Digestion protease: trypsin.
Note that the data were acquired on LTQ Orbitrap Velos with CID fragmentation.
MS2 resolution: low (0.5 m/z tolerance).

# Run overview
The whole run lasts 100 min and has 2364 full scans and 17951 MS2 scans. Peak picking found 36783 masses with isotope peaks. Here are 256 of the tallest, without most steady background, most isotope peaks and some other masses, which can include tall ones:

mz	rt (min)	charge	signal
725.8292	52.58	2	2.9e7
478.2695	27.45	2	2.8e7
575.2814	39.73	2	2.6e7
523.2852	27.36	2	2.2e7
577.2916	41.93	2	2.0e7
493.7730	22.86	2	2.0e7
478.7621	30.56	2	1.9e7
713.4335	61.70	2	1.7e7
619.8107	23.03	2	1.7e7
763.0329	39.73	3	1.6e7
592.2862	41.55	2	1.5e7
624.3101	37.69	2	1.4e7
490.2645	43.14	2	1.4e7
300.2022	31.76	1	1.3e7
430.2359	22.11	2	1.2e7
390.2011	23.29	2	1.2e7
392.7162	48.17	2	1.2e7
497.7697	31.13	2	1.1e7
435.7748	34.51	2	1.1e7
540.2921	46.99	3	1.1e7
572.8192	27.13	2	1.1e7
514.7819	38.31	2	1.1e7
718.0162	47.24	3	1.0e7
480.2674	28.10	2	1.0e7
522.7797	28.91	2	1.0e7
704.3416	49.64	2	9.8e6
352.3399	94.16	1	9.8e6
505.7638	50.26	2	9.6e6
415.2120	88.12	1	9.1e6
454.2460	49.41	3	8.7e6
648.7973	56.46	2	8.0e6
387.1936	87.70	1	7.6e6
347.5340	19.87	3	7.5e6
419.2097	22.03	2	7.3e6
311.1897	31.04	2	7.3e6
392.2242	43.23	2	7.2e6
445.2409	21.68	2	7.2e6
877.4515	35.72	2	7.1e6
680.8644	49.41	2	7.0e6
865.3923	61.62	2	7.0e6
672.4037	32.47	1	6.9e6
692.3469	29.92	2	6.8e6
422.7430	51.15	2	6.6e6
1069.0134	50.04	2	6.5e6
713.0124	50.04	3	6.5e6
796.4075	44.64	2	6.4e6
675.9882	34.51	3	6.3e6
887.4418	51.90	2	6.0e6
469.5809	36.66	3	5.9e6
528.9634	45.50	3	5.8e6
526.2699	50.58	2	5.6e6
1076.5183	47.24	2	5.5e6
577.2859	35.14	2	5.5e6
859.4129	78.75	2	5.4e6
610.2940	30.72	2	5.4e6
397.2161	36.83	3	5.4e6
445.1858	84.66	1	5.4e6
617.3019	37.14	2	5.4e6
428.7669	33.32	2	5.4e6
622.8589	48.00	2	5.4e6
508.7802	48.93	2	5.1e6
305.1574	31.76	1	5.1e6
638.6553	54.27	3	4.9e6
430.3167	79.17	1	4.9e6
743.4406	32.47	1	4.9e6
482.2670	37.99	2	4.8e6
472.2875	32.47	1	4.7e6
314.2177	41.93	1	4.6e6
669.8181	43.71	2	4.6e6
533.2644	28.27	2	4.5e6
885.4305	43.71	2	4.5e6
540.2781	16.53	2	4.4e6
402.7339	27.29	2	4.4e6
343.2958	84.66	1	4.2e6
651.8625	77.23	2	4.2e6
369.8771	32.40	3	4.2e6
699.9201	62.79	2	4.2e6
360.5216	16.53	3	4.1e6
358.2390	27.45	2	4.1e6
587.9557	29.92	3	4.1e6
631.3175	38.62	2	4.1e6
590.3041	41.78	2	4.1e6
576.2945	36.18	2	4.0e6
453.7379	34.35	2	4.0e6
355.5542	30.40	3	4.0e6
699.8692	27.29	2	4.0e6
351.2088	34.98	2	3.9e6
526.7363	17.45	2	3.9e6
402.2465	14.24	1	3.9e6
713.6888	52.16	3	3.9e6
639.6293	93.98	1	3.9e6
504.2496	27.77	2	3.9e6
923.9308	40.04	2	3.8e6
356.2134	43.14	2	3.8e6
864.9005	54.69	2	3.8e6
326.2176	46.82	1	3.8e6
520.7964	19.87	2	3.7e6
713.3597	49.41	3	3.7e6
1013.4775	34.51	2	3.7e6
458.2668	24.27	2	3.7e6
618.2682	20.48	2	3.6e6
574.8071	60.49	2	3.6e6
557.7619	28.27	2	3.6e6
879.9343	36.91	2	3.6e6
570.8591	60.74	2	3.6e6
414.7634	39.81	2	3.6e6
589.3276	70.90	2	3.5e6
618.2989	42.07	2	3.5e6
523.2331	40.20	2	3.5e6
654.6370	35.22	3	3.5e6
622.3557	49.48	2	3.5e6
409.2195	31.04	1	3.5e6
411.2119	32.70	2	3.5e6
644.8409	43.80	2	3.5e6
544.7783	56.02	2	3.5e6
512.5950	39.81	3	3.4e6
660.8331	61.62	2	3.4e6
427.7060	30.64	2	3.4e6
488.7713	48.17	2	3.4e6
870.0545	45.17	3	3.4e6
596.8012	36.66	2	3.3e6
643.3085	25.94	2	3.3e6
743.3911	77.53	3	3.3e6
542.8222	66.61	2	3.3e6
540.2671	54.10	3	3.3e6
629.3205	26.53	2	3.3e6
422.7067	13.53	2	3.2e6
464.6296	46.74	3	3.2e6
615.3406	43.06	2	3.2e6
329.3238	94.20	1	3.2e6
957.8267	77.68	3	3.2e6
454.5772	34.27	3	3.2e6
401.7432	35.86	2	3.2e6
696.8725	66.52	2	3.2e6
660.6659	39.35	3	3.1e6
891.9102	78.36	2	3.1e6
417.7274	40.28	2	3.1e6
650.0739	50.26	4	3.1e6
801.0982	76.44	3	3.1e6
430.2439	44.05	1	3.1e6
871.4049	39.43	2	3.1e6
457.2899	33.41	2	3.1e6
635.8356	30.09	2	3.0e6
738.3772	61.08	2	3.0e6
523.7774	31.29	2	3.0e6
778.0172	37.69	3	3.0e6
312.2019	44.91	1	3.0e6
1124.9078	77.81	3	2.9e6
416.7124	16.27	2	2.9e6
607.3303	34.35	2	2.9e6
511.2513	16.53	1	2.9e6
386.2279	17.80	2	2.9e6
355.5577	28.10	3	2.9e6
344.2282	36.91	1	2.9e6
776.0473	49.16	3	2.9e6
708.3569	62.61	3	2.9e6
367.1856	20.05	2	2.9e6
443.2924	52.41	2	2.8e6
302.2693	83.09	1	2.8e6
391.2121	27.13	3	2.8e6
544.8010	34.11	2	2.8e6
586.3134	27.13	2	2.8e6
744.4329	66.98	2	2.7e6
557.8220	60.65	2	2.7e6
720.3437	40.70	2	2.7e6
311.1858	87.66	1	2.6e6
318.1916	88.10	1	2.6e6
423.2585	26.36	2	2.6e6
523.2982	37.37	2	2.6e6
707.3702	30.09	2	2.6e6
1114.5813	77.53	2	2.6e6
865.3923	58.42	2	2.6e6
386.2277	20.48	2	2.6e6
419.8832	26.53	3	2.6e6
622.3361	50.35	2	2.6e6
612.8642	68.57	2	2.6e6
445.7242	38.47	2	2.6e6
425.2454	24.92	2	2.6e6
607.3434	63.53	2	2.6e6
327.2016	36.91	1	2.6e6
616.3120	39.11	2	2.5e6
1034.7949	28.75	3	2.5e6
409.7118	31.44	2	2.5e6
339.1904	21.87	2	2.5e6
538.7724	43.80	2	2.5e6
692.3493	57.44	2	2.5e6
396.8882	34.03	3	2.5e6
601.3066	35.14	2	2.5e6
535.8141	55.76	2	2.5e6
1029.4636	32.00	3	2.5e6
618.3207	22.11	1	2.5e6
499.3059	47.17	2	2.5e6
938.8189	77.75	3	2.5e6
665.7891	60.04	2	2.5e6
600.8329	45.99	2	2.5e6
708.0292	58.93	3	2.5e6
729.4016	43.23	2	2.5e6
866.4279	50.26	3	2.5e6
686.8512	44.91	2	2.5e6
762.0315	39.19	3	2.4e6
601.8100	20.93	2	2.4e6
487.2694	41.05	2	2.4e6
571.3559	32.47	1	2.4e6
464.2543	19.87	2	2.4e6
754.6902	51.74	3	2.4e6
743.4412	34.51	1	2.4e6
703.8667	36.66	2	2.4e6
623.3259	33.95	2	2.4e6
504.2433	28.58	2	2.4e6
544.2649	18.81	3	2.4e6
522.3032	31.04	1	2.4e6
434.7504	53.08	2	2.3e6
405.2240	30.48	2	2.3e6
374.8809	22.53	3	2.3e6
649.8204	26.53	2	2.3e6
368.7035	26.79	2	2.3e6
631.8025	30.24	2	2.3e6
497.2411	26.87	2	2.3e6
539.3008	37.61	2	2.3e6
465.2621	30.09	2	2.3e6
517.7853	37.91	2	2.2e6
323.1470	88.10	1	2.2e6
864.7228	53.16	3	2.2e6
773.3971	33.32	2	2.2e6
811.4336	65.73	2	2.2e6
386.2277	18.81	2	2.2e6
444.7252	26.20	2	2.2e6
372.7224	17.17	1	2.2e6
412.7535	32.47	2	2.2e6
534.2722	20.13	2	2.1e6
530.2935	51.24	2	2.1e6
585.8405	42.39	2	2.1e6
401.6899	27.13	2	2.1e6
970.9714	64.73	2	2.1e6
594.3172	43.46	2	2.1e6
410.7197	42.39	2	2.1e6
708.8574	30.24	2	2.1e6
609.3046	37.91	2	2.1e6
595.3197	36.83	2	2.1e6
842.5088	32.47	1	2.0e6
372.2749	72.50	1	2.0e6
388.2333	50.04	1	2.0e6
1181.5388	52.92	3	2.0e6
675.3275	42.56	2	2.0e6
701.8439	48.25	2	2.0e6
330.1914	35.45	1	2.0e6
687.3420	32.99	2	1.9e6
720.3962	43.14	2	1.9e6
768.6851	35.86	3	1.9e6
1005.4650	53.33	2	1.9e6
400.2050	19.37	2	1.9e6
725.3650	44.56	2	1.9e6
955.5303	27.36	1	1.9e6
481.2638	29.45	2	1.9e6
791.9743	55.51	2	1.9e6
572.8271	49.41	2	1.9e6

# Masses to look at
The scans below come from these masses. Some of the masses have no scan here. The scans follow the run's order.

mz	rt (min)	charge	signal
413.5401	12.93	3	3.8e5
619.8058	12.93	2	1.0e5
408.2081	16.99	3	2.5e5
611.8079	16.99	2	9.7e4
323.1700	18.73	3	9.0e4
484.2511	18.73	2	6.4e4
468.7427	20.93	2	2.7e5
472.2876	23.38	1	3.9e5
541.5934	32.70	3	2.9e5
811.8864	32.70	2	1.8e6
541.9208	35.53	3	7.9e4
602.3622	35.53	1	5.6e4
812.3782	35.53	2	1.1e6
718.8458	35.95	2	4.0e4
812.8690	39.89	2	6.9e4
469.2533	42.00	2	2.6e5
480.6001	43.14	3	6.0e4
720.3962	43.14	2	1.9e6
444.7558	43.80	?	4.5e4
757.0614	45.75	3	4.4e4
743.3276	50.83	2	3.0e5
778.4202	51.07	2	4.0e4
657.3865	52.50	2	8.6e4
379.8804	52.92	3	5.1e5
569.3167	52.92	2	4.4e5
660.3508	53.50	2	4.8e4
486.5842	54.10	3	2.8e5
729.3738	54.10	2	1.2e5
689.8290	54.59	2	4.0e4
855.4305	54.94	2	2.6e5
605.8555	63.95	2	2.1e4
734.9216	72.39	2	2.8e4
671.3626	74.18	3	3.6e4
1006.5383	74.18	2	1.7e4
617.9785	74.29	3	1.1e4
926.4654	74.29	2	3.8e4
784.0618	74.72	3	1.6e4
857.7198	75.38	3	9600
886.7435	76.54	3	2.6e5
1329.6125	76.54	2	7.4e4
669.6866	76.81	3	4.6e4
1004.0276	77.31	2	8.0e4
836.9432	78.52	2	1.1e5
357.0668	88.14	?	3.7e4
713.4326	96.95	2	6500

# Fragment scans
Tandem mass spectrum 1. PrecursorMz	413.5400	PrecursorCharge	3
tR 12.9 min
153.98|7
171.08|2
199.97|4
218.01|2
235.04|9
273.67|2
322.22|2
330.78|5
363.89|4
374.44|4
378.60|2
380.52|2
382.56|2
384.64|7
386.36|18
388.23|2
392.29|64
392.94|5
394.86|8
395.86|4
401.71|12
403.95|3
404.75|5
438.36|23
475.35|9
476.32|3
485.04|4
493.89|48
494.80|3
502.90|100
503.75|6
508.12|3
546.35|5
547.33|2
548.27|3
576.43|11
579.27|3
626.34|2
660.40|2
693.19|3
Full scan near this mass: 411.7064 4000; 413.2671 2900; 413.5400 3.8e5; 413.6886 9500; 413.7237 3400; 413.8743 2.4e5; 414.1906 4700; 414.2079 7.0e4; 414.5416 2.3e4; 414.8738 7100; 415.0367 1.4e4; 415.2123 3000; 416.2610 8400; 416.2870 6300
Ions assigned:
235.04 → b2
330.78 → y6^2
388.23 → y3
394.86 → y8^2
438.36 → y9^2
475.35 → y4
476.32 → y4 isotope
493.89 → y10-H2O^2
502.90 → y10^2
508.12 → b5
546.35 → y5
547.33 → y5 isotope
576.43 → y11^2
579.27 → b6
660.40 → y6
693.19 → b7
Peptide candidates:
1. SM[+15.9949]ESGANASLKK 99%

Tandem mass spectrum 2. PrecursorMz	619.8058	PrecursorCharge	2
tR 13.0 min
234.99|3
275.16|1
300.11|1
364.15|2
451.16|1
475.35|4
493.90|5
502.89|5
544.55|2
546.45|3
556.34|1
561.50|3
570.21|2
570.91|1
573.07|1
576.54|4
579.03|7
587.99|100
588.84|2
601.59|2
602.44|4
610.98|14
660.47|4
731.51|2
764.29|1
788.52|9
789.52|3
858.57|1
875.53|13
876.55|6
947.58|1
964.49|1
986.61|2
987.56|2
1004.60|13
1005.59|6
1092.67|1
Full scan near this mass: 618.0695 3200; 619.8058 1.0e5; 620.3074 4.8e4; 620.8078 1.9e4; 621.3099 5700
The same neutral mass as scan 1, at another charge and at about the same time. Shared peaks include scan 1's b2, y4, y5, y6, y10^2 and y11^2.
Ions assigned:
234.99 → b2
364.15 → b3
451.16 → b4
475.35 → y4
493.90 → y10-H2O^2
502.89 → y10^2
546.45 → y5
576.54 → y11^2
610.98 → precursor-H2O^2
660.47 → y6
731.51 → y7
764.29 → b8
788.52 → y8
789.52 → y8 isotope
875.53 → y9
876.55 → y9 isotope
964.49 → b10
986.61 → y10-H2O
1004.60 → y10
1005.59 → y10 isotope
Peptide candidates:
1. SM[+15.9949]ESGANASLKK 99%

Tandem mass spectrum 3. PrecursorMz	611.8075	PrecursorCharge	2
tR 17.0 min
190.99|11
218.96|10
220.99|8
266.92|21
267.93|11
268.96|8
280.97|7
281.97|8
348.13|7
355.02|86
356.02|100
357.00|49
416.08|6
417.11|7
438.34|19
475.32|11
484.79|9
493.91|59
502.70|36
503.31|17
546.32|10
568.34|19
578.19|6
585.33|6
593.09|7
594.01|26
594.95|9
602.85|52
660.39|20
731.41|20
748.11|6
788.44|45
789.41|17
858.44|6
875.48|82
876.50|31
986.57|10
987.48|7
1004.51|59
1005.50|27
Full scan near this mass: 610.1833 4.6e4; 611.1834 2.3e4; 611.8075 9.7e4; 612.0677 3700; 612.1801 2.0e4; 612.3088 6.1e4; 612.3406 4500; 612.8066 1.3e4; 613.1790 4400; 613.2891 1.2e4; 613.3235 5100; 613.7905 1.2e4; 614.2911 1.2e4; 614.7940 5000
Compared with scan 2, this peptide measures about 16.00 Da lighter. The peaks in common include that scan's y4, y5, y6, y7, y8, y9, y10 and y10^2. Shifted by that mass, divided by the ion's charge: scan 2's b2 to 218.96, b3 to 348.13, y11^2 to 568.34.
Ions assigned:
190.99 → a2
218.96 → b2
348.13 → b3
417.11 → b4-H2O
438.34 → y9^2
475.32 → y4
493.91 → y10-H2O^2
502.70 → y10^2
546.32 → y5
568.34 → y11^2
602.85 → precursor-H2O^2
660.39 → y6
731.41 → y7
788.44 → y8
789.41 → y8 isotope
858.44 → y9-NH3
875.48 → y9
876.50 → y9 isotope
986.57 → y10-H2O
1004.51 → y10
1005.50 → y10 isotope
Peptide candidates:
1. SMESGANASLKK 99%

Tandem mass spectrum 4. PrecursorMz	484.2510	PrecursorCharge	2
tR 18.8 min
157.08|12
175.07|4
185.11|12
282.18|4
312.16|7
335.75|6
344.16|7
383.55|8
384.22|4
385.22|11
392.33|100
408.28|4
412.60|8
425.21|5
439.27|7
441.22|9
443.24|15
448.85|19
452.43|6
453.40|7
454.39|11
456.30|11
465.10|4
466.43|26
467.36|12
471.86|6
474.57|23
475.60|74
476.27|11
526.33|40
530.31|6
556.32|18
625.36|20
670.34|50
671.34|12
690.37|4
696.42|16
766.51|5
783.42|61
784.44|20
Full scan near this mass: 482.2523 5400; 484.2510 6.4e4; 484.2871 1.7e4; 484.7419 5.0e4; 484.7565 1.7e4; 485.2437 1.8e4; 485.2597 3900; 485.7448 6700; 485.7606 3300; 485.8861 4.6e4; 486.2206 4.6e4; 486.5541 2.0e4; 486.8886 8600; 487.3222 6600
Ions assigned:
157.08 → a2 or y1-H2O
175.07 → y1
185.11 → b2
312.16 → y2
335.75 → y5^2
392.33 → y6^2
441.22 → y3
448.85 → y7^2
475.60 → precursor-H2O^2
556.32 → y4
670.34 → y5
671.34 → y5 isotope
766.51 → y6-NH3
783.42 → y6
784.44 → y6 isotope
Peptide candidates:
1. AILNDEHR 98%

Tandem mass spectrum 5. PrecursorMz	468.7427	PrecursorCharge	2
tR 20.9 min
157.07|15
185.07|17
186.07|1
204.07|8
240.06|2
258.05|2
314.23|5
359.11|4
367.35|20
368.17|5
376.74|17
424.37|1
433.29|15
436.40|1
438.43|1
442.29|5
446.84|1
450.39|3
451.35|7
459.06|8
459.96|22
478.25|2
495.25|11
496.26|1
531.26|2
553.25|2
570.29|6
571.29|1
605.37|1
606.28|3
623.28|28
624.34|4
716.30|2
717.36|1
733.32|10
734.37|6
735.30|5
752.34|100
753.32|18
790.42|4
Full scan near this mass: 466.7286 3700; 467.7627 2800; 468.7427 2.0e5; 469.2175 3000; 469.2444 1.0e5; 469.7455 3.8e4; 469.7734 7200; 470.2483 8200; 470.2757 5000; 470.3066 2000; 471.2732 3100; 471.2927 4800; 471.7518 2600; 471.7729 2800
Ions assigned:
157.07 → a2
185.07 → b2
204.07 → y2
314.23 → b3
376.74 → y6^2
433.29 → y7^2
442.29 → b4
459.96 → precursor-H2O^2
495.25 → y4
496.26 → y4 isotope
570.29 → b5
571.29 → b5 isotope
606.28 → y5-NH3
623.28 → y5
624.34 → y5 isotope
716.30 → b6-NH3
717.36 → b6-NH3 isotope
733.32 → b6
752.34 → y6
753.32 → y6 isotope
790.42 → b7
Peptide candidates:
1. ALEQQYGK 99%

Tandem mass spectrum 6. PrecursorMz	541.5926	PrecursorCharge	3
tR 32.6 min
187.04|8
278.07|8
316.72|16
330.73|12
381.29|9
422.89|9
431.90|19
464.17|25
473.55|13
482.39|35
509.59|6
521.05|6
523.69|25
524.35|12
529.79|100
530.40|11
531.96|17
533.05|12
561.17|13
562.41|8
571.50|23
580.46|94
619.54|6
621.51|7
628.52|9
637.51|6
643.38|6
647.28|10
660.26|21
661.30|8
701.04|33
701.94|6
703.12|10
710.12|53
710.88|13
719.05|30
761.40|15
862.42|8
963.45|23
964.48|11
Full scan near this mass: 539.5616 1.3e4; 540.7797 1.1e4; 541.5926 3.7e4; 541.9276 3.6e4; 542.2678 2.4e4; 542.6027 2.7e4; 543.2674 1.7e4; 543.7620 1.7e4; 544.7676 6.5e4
Ions assigned:
187.04 → b2
330.73 → b6^2
381.29 → y7^2 or b7^2
422.89 → b8-H2O^2 or y8-H2O^2
431.90 → y8^2 or b8^2
464.17 → b4
482.39 → y9^2
531.96 → y10^2
561.17 → b5
571.50 → y11-H2O^2
580.46 → y11^2
628.52 → y12-H2O^2
637.51 → y12^2
643.38 → b6-NH3
647.28 → y6
660.26 → b6
661.30 → b6 isotope
710.12 → b13^2
719.05 → y13^2
761.40 → y7 or b7
862.42 → y8 or b8
963.45 → y9
964.48 → y9 isotope
Peptide candidates:
1. GEYNPVTTNNTEVGK 99%

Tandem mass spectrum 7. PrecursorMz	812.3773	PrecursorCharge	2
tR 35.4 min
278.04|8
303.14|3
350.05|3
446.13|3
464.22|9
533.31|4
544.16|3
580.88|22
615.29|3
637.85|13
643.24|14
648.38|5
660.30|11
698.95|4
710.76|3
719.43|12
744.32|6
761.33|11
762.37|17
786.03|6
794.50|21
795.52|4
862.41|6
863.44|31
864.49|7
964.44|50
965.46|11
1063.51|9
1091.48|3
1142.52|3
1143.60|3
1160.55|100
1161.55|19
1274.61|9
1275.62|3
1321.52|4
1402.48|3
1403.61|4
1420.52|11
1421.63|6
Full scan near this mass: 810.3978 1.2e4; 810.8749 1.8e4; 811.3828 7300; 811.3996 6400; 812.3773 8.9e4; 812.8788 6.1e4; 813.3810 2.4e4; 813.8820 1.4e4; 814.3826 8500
Ions assigned:
303.14 → y3
350.05 → b3
446.13 → b4-H2O
464.22 → b4
533.31 → y5
544.16 → b5-NH3
580.88 → y11^2
637.85 → y12^2
643.24 → b6-NH3
648.38 → y6
660.30 → b6
719.43 → y13^2
761.33 → b7
762.37 → y7
862.41 → b8
863.44 → y8
864.49 → y8 isotope
964.44 → y9
965.46 → y9 isotope
1063.51 → y10
1091.48 → b10
1142.52 → y11-H2O
1160.55 → y11
1161.55 → y11 isotope
1274.61 → y12
1275.62 → y12 isotope
1321.52 → b12
1402.48 → b13-H2O
1403.61 → b13-NH3
1420.52 → b13
1421.63 → b13 isotope
Peptide candidates:
1. GEYNPVTTNDTEVGK 99%

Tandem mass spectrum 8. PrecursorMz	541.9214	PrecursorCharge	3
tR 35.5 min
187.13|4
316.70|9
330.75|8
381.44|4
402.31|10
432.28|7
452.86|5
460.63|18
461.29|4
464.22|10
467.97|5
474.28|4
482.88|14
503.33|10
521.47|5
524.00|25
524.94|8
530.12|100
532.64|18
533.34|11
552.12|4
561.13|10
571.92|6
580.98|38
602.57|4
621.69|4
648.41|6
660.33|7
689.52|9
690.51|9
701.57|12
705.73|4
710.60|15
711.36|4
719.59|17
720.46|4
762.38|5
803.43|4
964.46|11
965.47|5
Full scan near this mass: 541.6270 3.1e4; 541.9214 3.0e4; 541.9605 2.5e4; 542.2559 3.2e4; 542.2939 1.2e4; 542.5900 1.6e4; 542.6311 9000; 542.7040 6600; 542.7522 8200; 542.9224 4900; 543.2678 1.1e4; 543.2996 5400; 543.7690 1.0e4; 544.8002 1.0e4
Same neutral mass as scan 7, in a different charge state and at about the same time. The peaks in common include that scan's b4, b6, y5, y6, y7, y9, y11^2 and y13^2.
Ions assigned:
187.13 → b2
330.75 → b6^2
464.22 → b4
482.88 → y9^2
532.64 → y10^2
533.34 → y5
561.13 → b5
571.92 → y11-H2O^2
580.98 → y11^2
648.41 → y6
660.33 → b6
710.60 → y13-H2O^2 or b13^2
719.59 → y13^2
762.38 → y7
964.46 → y9
965.47 → y9 isotope
Peptide candidates:
1. GEYNPVTTNDTEVGK 99%

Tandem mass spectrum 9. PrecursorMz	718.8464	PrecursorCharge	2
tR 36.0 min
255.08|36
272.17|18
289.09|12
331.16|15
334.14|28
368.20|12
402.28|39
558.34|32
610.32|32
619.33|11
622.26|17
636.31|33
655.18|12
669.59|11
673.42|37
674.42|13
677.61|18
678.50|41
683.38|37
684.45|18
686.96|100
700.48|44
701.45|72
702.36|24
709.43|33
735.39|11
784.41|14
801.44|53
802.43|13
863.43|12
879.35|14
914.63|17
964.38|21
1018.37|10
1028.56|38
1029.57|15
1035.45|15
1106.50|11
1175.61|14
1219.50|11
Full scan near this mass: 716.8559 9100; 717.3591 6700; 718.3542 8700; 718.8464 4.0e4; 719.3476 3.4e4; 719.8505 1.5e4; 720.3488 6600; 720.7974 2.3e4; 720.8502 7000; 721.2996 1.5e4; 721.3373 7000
Ions assigned:
331.16 → y3
402.28 → y4
558.34 → y6
619.33 → b5-NH3
636.31 → b5
673.42 → y7
674.42 → y7 isotope
709.43 → precursor-H2O^2
784.41 → y8-NH3
801.44 → y8
802.43 → y8 isotope
879.35 → b7
914.63 → y9
1018.37 → b9-NH3
1028.56 → y10
1029.57 → y10 isotope
1035.45 → b9
1106.50 → b10
1175.61 → y11
1219.50 → b11
Peptide candidates:
1. M[+15.9949]NM[+15.9949]NLQDGVALAK 99%

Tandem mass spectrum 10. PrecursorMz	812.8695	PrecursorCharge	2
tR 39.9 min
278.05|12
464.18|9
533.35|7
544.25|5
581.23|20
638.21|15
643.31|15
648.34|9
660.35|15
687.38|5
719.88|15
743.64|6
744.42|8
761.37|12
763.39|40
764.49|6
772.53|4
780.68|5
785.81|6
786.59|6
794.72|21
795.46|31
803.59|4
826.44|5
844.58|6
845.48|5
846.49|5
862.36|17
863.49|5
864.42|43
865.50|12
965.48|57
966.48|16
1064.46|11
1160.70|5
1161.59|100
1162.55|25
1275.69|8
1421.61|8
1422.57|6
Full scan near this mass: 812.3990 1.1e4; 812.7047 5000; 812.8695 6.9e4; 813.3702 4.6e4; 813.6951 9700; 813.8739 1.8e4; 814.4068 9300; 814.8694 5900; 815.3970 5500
Compared with scan 8, the neutral mass is about 0.98 Da heavier. The peaks in common include that scan's b4, b6, y6, y11^2 and y13^2.
Ions assigned:
464.18 → b4
544.25 → b5-NH3
581.23 → y11^2
638.21 → y12^2
643.31 → b6-NH3
648.34 → y6
660.35 → b6
719.88 → y13^2
744.42 → b7-NH3
761.37 → b7
763.39 → y7
764.49 → y7 isotope
846.49 → y8-H2O
862.36 → b8
863.49 → b8 isotope
864.42 → y8
865.50 → y8 isotope
965.48 → y9
966.48 → y9 isotope
1064.46 → y10
1161.59 → y11
1162.55 → y11 isotope
1275.69 → y12
1421.61 → b13
1422.57 → b13 isotope
Peptide candidates:
1. GEYNPVTTN[+0.9840]DTEVGK 98%

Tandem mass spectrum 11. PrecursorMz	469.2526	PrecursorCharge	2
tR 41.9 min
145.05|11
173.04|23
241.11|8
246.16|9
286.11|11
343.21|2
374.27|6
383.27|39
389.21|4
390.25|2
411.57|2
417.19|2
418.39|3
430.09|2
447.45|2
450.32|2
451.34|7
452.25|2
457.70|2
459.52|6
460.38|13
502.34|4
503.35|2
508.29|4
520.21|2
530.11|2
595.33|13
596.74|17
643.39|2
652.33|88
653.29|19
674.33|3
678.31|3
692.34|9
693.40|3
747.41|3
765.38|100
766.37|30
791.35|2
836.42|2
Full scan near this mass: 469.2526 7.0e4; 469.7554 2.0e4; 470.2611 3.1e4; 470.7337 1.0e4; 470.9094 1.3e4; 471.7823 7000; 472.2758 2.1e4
Ions assigned: nothing assigned
Peptide candidates: no confident match

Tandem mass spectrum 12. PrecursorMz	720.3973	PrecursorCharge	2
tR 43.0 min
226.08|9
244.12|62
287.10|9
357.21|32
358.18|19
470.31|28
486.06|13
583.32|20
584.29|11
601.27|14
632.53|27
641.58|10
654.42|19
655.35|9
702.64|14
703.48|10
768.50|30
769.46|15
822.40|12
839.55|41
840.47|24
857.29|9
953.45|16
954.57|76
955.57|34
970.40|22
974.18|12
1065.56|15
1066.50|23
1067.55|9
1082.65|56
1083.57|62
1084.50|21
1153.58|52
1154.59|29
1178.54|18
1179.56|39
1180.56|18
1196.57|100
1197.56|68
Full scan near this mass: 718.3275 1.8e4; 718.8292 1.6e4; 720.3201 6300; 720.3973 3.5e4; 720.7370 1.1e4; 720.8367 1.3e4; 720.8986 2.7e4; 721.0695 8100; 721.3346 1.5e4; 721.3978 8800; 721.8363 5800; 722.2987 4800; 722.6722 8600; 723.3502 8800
Ions assigned:
226.08 → y2-H2O
244.12 → y2
287.10 → b3
357.21 → y3
358.18 → b4
470.31 → y4
486.06 → b5
583.32 → y5
601.27 → b6
632.53 → y12-H2O^2
641.58 → y12^2
654.42 → y6
655.35 → y6 isotope
768.50 → y7
769.46 → y7 isotope
822.40 → y8-NH3
839.55 → y8
840.47 → y8 isotope
857.29 → b9
953.45 → b10-NH3
954.57 → y9
955.57 → y9 isotope
970.40 → b10
1065.56 → y10-NH3 or b11-H2O
1066.50 → b11-NH3
1067.55 → b11-NH3 isotope
1082.65 → y10
1083.57 → b11
1084.50 → b11 isotope
1153.58 → y11
1154.59 → y11 isotope
1178.54 → b12-H2O
1179.56 → b12-NH3
1180.56 → b12-NH3 isotope
1196.57 → b12
1197.56 → b12 isotope
Peptide candidates:
1. TGQAQDANAILIPK 99%

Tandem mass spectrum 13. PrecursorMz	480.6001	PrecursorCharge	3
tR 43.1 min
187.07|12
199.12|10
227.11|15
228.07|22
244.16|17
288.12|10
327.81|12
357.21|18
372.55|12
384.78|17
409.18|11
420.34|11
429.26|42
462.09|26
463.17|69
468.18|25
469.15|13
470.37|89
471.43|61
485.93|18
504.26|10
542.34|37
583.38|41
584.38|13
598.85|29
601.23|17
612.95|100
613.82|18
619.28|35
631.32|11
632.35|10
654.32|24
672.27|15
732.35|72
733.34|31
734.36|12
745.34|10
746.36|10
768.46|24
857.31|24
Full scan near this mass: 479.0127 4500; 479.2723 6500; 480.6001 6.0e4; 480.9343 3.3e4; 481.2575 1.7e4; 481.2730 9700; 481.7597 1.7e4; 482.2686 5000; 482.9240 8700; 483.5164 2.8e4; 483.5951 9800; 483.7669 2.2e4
Same neutral mass as scan 12, at another charge and at about the same time. The peaks in common include scan 12's b6, b9, y2, y3, y4, y5, y6 and y7.
Ions assigned:
227.11 → y2-NH3
244.16 → y2
327.81 → y6^2 or b7-H2O^2
357.21 → y3
384.78 → y7^2 or b8-H2O^2
420.34 → y8^2 or b9-H2O^2
429.26 → b9^2
468.18 → b5-H2O
470.37 → y4
485.93 → b10^2
583.38 → y5
584.38 → y5 isotope
598.85 → b12^2
601.23 → b6
654.32 → y6
672.27 → b7
768.46 → y7
857.31 → b9
Peptide candidates:
1. TGQAQDANAILIPK 99%

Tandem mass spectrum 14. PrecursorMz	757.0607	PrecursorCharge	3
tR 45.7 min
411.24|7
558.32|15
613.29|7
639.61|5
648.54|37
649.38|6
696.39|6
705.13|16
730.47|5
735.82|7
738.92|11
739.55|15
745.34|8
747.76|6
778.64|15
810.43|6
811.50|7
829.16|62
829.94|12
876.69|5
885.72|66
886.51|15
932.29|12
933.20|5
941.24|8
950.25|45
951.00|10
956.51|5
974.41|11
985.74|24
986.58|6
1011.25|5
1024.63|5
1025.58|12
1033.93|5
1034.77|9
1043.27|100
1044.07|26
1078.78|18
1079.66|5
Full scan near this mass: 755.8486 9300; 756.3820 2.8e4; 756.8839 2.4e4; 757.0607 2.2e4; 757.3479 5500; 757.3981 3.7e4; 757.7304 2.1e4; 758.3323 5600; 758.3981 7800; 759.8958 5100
Ions assigned:
558.32 → y5
613.29 → b6
648.54 → y12^2
705.13 → y13^2
778.64 → y14^2
829.16 → y15^2
885.72 → y16^2
950.25 → y17^2
974.41 → b9
985.74 → y18^2
1043.27 → y19^2
1078.78 → y20^2
Peptide candidates:
1. LADAELTM[+15.9949]IPQNTTPVPADKK 99%

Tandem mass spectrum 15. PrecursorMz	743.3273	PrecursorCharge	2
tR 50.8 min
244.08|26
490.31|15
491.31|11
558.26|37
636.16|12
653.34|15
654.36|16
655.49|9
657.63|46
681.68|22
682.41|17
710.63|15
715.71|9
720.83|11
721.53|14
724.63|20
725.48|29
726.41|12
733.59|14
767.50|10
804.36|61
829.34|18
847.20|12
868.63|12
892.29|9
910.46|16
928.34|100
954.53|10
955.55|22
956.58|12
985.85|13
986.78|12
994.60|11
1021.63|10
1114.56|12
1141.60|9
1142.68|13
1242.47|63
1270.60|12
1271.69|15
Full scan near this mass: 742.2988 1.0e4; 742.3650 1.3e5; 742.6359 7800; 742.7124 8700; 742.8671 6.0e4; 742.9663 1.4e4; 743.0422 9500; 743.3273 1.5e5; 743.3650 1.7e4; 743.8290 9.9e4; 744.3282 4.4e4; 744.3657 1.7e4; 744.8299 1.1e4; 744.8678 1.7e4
Ions assigned:
244.08 → y2
558.26 → y5
804.36 → y7
829.34 → b7
910.46 → b8-H2O
928.34 → b8
1114.56 → b10
1242.47 → b11
1270.60 → y11
Peptide candidates:
1. SQSESYFVDAQPQ 99%

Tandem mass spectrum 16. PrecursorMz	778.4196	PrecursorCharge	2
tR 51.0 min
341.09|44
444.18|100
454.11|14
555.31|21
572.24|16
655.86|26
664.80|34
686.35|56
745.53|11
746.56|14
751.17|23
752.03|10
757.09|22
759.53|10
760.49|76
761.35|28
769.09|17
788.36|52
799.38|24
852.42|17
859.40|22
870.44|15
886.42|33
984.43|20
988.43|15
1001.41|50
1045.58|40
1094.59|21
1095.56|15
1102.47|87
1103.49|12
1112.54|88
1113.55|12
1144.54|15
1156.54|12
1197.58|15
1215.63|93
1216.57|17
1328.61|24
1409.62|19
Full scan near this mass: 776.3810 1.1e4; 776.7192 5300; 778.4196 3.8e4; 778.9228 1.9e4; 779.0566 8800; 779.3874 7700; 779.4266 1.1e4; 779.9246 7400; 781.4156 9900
Ions assigned:
341.09 → b3
444.18 → y4
454.11 → b4
555.31 → b5
572.24 → y5
655.86 → y12-H2O^2
664.80 → y12^2
686.35 → y6
799.38 → y7
852.42 → b8-H2O
870.44 → b8
886.42 → y8
984.43 → b9
1001.41 → y9
1094.59 → b10-H2O
1095.56 → b10-H2O isotope
1102.47 → y10
1103.49 → y10 isotope
1112.54 → b10
1113.55 → b10 isotope
1197.58 → y11-H2O
1215.63 → y11
1216.57 → y11 isotope
1328.61 → y12
1409.62 → b13
Peptide candidates:
1. NLILTDSINQPAEK 99%

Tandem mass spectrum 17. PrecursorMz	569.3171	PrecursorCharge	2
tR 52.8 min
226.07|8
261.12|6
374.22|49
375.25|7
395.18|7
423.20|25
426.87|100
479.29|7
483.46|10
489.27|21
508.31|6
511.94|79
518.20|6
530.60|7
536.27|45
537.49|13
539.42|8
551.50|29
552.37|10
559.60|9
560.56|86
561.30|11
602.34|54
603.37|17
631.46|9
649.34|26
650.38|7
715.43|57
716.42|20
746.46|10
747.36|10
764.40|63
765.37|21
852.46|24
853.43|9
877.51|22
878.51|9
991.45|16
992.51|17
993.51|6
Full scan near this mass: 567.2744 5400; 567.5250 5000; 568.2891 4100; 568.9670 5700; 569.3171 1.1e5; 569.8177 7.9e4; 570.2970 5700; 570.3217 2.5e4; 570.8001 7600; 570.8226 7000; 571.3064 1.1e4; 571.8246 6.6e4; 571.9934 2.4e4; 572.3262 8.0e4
Ions assigned:
261.12 → y2
374.22 → y3
375.25 → y3 isotope
395.18 → a4
423.20 → b4
426.87 → y7^2
483.46 → y8^2
489.27 → y4
508.31 → a5
511.94 → y9^2
518.20 → b5-H2O
536.27 → b5
560.56 → precursor-H2O^2
561.30 → precursor-NH3^2
602.34 → y5
603.37 → y5 isotope
649.34 → b6
650.38 → b6 isotope
715.43 → y6
716.42 → y6 isotope
746.46 → b7-H2O
764.40 → b7
765.37 → b7 isotope
852.46 → y7
853.43 → y7 isotope
877.51 → b8
878.51 → b8 isotope
991.45 → b9
Peptide candidates:
1. N[+0.9840]GIHIIDLNK 99%

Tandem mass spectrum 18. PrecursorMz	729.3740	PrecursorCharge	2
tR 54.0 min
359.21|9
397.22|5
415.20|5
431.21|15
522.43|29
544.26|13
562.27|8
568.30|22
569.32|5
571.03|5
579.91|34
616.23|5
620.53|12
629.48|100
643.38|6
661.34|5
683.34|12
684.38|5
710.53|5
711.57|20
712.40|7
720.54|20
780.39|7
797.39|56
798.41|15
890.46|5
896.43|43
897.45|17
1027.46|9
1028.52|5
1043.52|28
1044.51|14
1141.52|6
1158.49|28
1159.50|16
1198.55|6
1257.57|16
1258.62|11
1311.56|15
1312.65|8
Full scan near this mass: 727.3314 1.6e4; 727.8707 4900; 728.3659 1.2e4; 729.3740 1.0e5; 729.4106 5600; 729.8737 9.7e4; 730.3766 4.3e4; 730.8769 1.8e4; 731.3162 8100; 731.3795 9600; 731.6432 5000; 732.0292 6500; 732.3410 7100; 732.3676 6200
Ions assigned:
397.22 → b4-H2O
415.20 → b4
431.21 → y4
522.43 → y9^2
544.26 → b5-H2O
562.27 → b5
568.30 → y5
569.32 → y5 isotope
579.91 → y10^2
620.53 → y11-H2O^2
629.48 → y11^2
643.38 → b6-H2O
661.34 → b6
683.34 → y6
684.38 → y6 isotope
720.54 → precursor-H2O^2
780.39 → y7-NH3
797.39 → y7
798.41 → y7 isotope
890.46 → b8
896.43 → y8
897.45 → y8 isotope
1027.46 → b9
1028.52 → b9 isotope
1043.52 → y9
1044.51 → y9 isotope
1141.52 → y10-NH3
1158.49 → y10
1159.50 → y10 isotope
1198.55 → b11
1257.57 → y11
1258.62 → y11 isotope
1311.56 → b12
1312.65 → b12 isotope
Peptide candidates:
1. SIVDFVNDHGNIK 99%

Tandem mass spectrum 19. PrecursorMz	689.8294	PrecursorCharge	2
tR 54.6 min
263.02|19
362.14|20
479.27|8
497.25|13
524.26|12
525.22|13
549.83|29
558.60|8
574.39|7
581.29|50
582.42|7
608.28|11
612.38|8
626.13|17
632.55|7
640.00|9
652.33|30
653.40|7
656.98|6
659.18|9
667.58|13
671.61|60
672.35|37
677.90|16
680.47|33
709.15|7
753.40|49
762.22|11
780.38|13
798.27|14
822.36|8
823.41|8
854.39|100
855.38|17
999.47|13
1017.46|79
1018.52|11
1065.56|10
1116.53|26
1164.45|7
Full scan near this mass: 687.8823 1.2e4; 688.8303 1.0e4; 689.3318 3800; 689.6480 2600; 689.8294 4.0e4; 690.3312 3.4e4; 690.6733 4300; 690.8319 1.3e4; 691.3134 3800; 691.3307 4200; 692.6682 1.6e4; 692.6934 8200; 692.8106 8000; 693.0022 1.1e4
Ions assigned:
263.02 → b2
362.14 → b3
497.25 → a4
524.26 → y4
525.22 → b4
549.83 → y10-H2O^2
581.29 → y5
582.42 → y5 isotope
608.28 → b5-H2O
626.13 → b5
652.33 → y6
653.40 → y6 isotope
680.47 → precursor-H2O^2
709.15 → b6-H2O
753.40 → y7
780.38 → b7-H2O
798.27 → b7
854.39 → y8
855.38 → b8
999.47 → y9-H2O
1017.46 → y9
1018.52 → y9 isotope
1116.53 → y10
Peptide candidates:
1. FDVYTTAGTEFK 99%

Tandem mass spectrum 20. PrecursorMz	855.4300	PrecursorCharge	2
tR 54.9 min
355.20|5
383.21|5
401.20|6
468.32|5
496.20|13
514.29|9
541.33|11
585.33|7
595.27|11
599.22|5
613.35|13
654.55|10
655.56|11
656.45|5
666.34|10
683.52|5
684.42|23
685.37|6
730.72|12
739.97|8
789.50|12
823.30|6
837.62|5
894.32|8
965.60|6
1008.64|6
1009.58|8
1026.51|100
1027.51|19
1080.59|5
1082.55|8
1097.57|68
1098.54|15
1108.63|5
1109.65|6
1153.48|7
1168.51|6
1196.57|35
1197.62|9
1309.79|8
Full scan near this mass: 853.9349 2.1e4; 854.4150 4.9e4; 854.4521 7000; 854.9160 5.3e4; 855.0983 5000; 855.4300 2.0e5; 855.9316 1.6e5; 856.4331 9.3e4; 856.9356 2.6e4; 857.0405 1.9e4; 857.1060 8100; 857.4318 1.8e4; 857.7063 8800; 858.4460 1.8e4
Ions assigned:
383.21 → b4-H2O
401.20 → b4
496.20 → b5-H2O
514.29 → b5
585.33 → a6
595.27 → b6-H2O
613.35 → b6
655.56 → y13^2
666.34 → b7-H2O
684.42 → b7
685.37 → b7 isotope
789.50 → b16^2
1008.64 → y10-H2O
1009.58 → y10-NH3
1026.51 → y10
1027.51 → y10 isotope
1080.59 → y11-NH3
1097.57 → y11
1098.54 → y11 isotope
1109.65 → b12
1196.57 → y12
1197.62 → y12 isotope
1309.79 → y13
Peptide candidates:
1. EGDVIVAPAGSIM[+15.9949]HLAN 90%

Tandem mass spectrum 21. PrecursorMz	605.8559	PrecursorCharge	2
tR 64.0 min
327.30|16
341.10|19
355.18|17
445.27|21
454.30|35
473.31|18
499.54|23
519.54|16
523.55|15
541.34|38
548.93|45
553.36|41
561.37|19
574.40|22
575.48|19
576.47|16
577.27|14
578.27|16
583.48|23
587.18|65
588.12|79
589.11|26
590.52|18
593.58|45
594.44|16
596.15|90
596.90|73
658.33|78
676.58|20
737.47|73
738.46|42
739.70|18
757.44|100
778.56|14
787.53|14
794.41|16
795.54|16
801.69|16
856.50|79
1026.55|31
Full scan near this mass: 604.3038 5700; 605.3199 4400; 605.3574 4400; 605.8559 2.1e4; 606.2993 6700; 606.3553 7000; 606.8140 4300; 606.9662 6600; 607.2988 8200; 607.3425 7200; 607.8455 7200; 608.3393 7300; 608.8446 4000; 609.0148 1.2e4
Ions assigned: nothing assigned
Peptide candidates: no peptide assigned

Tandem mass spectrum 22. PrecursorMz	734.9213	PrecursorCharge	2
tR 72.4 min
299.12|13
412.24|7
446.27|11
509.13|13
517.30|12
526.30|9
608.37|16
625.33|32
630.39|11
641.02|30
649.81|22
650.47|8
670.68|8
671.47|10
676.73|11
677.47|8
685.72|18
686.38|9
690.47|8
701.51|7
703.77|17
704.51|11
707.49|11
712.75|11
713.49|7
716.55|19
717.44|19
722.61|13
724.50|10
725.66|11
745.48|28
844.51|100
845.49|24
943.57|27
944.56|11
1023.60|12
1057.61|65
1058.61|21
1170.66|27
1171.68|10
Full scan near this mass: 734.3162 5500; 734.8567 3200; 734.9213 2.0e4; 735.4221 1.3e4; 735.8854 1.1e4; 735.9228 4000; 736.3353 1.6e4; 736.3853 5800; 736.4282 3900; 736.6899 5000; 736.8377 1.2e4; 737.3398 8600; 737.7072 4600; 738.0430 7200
Ions assigned:
299.12 → b3
412.24 → b4
446.27 → y4
517.30 → y5
526.30 → b5
608.37 → b6-NH3
625.33 → b6
630.39 → y6
641.02 → y12-H2O^2
649.81 → y12^2
707.49 → b7-NH3
724.50 → b7
745.48 → y7
844.51 → y8
845.49 → y8 isotope
943.57 → y9
944.56 → y9 isotope
1023.60 → b10
1057.61 → y10
1058.61 → y10 isotope
1170.66 → y11
1171.68 → y11 isotope
Peptide candidates:
1. VAQINVVDLADALK 99%

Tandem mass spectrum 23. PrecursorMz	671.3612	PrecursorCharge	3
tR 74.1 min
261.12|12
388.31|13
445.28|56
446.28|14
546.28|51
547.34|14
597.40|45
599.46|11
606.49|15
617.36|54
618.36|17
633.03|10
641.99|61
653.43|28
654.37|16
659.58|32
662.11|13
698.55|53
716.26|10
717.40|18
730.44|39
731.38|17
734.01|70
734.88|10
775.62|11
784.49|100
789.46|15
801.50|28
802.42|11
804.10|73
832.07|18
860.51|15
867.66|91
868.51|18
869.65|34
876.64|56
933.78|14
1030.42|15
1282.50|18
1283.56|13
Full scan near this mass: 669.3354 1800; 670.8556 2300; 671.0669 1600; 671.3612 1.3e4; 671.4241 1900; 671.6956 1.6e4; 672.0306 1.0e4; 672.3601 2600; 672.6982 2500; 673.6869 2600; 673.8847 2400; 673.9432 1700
Ions assigned:
261.12 → b2
388.31 → y3
445.28 → y4
446.28 → y4 isotope
546.28 → y5
547.34 → y5 isotope
597.40 → b12-H2O^2
606.49 → b12^2
617.36 → y6
618.36 → y6 isotope
633.03 → b13-H2O^2
641.99 → b13^2
698.55 → b14^2
730.44 → y7
731.38 → y7 isotope
734.01 → b15^2
775.62 → b16-H2O^2
784.49 → b16^2
789.46 → b8
801.50 → y8
802.42 → y8 isotope
804.10 → b17-H2O^2
832.07 → y17-H2O^2
860.51 → b9 or b18-H2O^2
869.65 → b18^2
876.64 → y18^2
933.78 → b19^2
1030.42 → b11-H2O
1282.50 → b13
1283.56 → b13 isotope
Peptide candidates:
1. LFAGADTLATSYALATGIQK 90%

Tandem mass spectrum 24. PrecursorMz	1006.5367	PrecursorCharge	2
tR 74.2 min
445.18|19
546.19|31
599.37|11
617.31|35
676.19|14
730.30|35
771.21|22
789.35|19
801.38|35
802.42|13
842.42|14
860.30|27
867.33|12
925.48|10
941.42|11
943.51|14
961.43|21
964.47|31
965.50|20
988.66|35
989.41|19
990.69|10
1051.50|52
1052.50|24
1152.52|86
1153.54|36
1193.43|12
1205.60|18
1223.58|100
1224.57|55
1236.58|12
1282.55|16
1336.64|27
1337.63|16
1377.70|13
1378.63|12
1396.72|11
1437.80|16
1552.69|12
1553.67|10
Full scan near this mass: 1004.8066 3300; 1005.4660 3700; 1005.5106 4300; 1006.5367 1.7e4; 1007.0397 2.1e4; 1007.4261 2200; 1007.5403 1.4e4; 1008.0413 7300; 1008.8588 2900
Same neutral mass as scan 23, at another charge and at about the same time. Recurring here: that scan's b8, b13, y4, y5, y6, y7 and y8.
Ions assigned:
445.18 → y4
546.19 → y5
617.31 → y6
676.19 → b7
730.30 → y7
771.21 → b8-H2O
789.35 → b8
801.38 → y8
802.42 → y8 isotope
842.42 → b9-H2O
860.30 → b9
867.33 → y18-H2O^2
961.43 → b10
964.47 → y9
965.50 → y9 isotope
1051.50 → y10
1052.50 → y10 isotope
1152.52 → y11
1153.54 → y11 isotope
1193.43 → b12-H2O
1205.60 → y12-H2O
1223.58 → y12
1224.57 → y12 isotope
1282.55 → b13
1336.64 → y13
1337.63 → y13 isotope
1377.70 → b14-H2O
1378.63 → b14-H2O isotope
1437.80 → y14
1552.69 → y15
1553.67 → y15 isotope
Peptide candidates:
1. LFAGADTLATSYALATGIQK 99%

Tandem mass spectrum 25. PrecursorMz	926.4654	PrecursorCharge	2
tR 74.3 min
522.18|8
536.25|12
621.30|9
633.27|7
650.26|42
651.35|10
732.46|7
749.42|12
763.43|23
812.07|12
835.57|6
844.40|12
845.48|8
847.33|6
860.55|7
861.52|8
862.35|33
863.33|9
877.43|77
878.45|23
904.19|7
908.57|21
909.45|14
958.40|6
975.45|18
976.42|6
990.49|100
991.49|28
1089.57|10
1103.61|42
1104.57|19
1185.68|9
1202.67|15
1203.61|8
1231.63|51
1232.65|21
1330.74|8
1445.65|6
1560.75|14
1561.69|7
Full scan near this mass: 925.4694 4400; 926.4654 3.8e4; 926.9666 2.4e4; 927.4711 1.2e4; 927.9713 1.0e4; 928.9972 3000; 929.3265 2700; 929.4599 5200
Ions assigned:
522.18 → b4
536.25 → y4
621.30 → b5
633.27 → y5-NH3
650.26 → y5
651.35 → y5 isotope
749.42 → b6
763.43 → y6
844.40 → b7-H2O
845.48 → b7-H2O isotope
860.55 → y7-NH3
862.35 → b7
863.33 → b7 isotope
877.43 → y7
878.45 → y7 isotope
958.40 → b8-NH3
975.45 → b8
976.42 → b8 isotope
990.49 → y8
991.49 → y8 isotope
1089.57 → b9
1103.61 → y9
1104.57 → y9 isotope
1202.67 → b10
1203.61 → b10 isotope
1231.63 → y10
1232.65 → y10 isotope
1330.74 → y11
1445.65 → b12-H2O
1560.75 → y13
1561.69 → y13 isotope
Peptide candidates:
1. YQDDVQILNINFVDR 99%

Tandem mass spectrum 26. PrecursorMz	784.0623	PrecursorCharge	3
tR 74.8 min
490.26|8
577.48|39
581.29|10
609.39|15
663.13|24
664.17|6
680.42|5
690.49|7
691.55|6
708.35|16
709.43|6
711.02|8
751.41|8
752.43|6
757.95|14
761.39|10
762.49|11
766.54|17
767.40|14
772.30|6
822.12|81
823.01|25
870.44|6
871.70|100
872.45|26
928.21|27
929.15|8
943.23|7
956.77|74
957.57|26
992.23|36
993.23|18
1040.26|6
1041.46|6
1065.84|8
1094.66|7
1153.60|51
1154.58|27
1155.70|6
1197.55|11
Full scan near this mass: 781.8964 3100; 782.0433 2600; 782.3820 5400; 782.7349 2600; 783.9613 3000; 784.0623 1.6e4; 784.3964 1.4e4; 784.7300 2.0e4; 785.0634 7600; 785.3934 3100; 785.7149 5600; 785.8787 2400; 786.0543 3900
Ions assigned:
577.48 → y10^2
581.29 → a6 or y16^3
609.39 → b6
680.42 → a7
690.49 → b7-H2O
708.35 → b7
709.43 → b7 isotope
711.02 → y20^3
751.41 → a8
757.95 → y13^2
761.39 → b8-H2O
822.12 → y15^2
871.70 → y16^2
928.21 → y17^2
956.77 → y18^2
992.23 → y19^2
1065.84 → y20^2
1153.60 → y10
1154.58 → y10 isotope
1197.55 → b12
Peptide candidates:
1. YGFAGLVAGDFVPLTTENVDHK 90%

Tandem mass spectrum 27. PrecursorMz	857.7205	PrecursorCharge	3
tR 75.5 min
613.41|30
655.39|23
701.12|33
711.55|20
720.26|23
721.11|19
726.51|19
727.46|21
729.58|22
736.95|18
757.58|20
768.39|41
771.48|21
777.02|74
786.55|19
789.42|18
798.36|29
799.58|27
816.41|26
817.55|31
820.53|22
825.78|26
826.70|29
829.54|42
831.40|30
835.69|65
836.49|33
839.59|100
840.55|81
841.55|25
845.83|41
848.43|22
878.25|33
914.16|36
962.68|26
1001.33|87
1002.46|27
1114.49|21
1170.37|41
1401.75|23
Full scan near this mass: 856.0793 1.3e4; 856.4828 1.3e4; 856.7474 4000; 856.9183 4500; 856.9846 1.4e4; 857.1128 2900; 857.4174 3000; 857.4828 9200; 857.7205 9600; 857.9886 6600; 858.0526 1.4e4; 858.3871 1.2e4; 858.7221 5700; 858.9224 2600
Ions assigned:
720.26 → b15-H2O^2
729.58 → b15^2
777.02 → b16-H2O^2
798.36 → b9-H2O
816.41 → b9
820.53 → b17-H2O^2
829.54 → b17^2
878.25 → y15^2
914.16 → y7
1001.33 → y8
1002.46 → y8 isotope
1114.49 → y9
1170.37 → b13
1401.75 → y11
Peptide candidates:
1. NGTNGVDGTPGTVWTISDDGFWM[+15.9949]K 90%

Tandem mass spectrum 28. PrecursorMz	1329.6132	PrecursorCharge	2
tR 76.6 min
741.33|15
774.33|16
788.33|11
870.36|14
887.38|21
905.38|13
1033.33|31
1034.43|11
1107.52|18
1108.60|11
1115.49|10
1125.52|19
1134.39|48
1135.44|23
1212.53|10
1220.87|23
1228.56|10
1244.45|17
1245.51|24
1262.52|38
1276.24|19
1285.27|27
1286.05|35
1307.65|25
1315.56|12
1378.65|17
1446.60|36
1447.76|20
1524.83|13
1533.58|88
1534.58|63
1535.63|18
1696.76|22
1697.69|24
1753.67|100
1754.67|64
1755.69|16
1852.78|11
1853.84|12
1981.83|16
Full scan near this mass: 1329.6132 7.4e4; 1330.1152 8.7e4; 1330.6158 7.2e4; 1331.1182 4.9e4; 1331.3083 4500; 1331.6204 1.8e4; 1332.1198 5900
Ions assigned:
741.33 → y7
788.33 → b7-H2O
870.36 → y8
887.38 → b8-H2O
905.38 → b8
1033.33 → y9
1034.43 → y9 isotope
1107.52 → b10-H2O
1108.60 → b10-H2O isotope
1125.52 → b10
1134.39 → y10
1135.44 → y10 isotope
1212.53 → b11
1244.45 → y11-H2O
1245.51 → y11-NH3
1262.52 → y11
1285.27 → b23^2
1307.65 → b12-H2O
1315.56 → y12-H2O
1378.65 → b13-H2O
1446.60 → y13
1447.76 → y13 isotope
1524.83 → b14
1533.58 → y14
1534.58 → y14 isotope
1696.76 → y15
1697.69 → y15 isotope
1753.67 → y16
1754.67 → y16 isotope
1852.78 → y17
1853.84 → y17 isotope
1981.83 → y18
Peptide candidates:
1. LTYALDEVGYSIAQTYEANHAEEA 99%

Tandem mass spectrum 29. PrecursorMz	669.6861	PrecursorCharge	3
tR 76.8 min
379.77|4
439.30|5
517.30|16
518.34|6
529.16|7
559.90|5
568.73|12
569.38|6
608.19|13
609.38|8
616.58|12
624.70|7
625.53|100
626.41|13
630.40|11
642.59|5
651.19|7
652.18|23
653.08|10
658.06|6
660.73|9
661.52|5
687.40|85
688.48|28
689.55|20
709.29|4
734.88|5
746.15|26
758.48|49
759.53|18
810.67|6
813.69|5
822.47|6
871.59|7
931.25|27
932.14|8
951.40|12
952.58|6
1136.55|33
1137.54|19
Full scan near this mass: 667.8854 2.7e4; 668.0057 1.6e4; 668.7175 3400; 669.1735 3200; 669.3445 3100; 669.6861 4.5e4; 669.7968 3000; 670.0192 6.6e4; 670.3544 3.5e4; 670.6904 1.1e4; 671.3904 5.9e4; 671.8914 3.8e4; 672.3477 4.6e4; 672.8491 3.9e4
Ions assigned:
379.77 → y7^2
517.30 → y4
518.34 → y4 isotope
559.90 → b10-H2O^2
568.73 → b10^2
608.19 → b5
616.58 → b11-H2O^2
625.53 → b11^2
630.40 → y5
660.73 → b12^2
687.40 → y6
688.48 → y6 isotope
709.29 → b6
746.15 → b14^2
758.48 → y7
759.53 → y7 isotope
822.47 → b7
871.59 → y8
931.25 → b17^2
951.40 → b8
952.58 → b8 isotope
1136.55 → b10
1137.54 → b10 isotope
Peptide candidates:
1. YPEFATLEGQLAGIEQLK 99%

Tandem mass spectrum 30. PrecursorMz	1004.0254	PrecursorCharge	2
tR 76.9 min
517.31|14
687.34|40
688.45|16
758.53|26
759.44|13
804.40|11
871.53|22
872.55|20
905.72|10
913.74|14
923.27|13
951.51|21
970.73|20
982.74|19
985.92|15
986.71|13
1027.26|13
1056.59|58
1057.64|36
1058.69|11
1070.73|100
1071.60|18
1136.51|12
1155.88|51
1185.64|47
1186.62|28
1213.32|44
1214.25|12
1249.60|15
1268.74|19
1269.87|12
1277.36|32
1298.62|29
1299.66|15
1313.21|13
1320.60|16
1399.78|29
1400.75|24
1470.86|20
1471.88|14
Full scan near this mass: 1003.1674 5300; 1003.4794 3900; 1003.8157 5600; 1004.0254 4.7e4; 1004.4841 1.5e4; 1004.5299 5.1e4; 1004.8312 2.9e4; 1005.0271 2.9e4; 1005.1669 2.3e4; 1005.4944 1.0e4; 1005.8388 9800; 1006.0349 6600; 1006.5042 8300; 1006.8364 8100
The same neutral mass as scan 29, in a different charge state and at about the same time. Recurring here: that scan's b8, b10, y4, y6, y7 and y8.
Ions assigned:
517.31 → y4
687.34 → y6
688.45 → y6 isotope
758.53 → y7
759.44 → y7 isotope
804.40 → b7-H2O
871.53 → y8
951.51 → b8
1056.59 → y10
1057.64 → y10 isotope
1136.51 → b10
1185.64 → y11
1186.62 → y11 isotope
1249.60 → b11
1298.62 → y12
1299.66 → y12 isotope
1320.60 → b12
1399.78 → y13
1400.75 → y13 isotope
1470.86 → y14
1471.88 → y14 isotope
Peptide candidates:
1. YPEFATLEGQLAGIEQLK 99%

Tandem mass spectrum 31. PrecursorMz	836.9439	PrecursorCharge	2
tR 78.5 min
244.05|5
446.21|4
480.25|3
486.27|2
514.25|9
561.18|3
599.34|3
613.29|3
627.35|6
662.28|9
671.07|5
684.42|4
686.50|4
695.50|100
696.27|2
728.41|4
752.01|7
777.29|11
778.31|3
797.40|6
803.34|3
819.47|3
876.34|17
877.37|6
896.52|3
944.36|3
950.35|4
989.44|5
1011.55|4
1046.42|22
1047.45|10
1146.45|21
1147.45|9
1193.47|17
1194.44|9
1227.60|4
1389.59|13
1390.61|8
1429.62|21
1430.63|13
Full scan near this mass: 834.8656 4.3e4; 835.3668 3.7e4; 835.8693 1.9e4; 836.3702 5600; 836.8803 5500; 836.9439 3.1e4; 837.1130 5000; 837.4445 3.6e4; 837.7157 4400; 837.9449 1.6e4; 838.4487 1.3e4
Ions assigned:
244.05 → y2
446.21 → y4
480.25 → b5
486.27 → y9-H2O^2
561.18 → y5
599.34 → a6
627.35 → b6
662.28 → y6
684.42 → b7
695.50 → y13^2
752.01 → y14^2
777.29 → y7
778.31 → y7 isotope
797.40 → b8
876.34 → y8
877.37 → y8 isotope
896.52 → b9
989.44 → y9
1011.55 → b10
1046.42 → y10
1047.45 → y10 isotope
1193.47 → y11
1194.44 → y11 isotope
1227.60 → b12
1389.59 → y13
1390.61 → y13 isotope
1429.62 → b14
1430.63 → b14 isotope
Peptide candidates:
1. LGIPVFGIVDTN[+0.9840]SDPK 99%

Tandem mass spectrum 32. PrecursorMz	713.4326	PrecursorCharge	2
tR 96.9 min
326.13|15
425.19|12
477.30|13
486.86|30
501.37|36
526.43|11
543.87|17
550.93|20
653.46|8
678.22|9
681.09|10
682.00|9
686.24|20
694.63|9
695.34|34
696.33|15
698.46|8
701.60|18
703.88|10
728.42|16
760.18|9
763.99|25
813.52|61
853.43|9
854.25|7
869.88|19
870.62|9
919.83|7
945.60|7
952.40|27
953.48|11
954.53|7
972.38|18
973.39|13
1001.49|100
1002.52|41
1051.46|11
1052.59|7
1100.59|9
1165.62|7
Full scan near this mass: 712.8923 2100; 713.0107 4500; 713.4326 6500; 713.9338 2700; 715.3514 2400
Ions assigned: nothing assigned
Peptide candidates: unassigned

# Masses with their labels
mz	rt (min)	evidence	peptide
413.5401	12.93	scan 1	SM[+15.9949]ESGANASLKK
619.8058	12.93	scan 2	SM[+15.9949]ESGANASLKK
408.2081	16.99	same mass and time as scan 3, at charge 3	SMESGANASLKK
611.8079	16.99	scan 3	SMESGANASLKK
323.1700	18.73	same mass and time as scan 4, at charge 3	AILNDEHR
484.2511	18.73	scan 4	AILNDEHR
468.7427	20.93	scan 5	ALEQQYGK
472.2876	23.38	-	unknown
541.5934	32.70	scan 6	GEYNPVTTNNTEVGK
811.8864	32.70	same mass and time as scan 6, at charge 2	GEYNPVTTNNTEVGK
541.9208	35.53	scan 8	GEYNPVTTNDTEVGK
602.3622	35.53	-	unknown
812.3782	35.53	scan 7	GEYNPVTTNDTEVGK
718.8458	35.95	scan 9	M[+15.9949]NM[+15.9949]NLQDGVALAK
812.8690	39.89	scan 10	GEYNPVTTN[+0.9840]DTEVGK
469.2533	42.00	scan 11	unknown
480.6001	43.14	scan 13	TGQAQDANAILIPK
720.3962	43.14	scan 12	TGQAQDANAILIPK
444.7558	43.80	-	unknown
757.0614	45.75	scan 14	LADAELTM[+15.9949]IPQNTTPVPADKK
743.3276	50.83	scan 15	SQSESYFVDAQPQ
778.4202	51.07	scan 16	NLILTDSINQPAEK
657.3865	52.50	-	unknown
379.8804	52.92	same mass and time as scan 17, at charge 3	N[+0.9840]GIHIIDLNK
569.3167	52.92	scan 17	N[+0.9840]GIHIIDLNK
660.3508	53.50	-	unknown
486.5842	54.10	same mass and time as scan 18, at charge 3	SIVDFVNDHGNIK
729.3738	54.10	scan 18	SIVDFVNDHGNIK
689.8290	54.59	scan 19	FDVYTTAGTEFK
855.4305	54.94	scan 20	EGDVIVAPAGSIM[+15.9949]HLAN
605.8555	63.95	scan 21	unknown
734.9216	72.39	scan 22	VAQINVVDLADALK
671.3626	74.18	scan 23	LFAGADTLATSYALATGIQK
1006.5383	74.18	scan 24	LFAGADTLATSYALATGIQK
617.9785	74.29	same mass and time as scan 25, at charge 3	YQDDVQILNINFVDR
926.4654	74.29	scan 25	YQDDVQILNINFVDR
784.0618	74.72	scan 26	YGFAGLVAGDFVPLTTENVDHK
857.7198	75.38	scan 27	NGTNGVDGTPGTVWTISDDGFWM[+15.9949]K
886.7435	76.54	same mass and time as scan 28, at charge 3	LTYALDEVGYSIAQTYEANHAEEA
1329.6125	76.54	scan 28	LTYALDEVGYSIAQTYEANHAEEA
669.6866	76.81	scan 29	YPEFATLEGQLAGIEQLK
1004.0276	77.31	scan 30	YPEFATLEGQLAGIEQLK
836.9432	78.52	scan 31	LGIPVFGIVDTN[+0.9840]SDPK
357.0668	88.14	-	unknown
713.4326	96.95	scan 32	unknown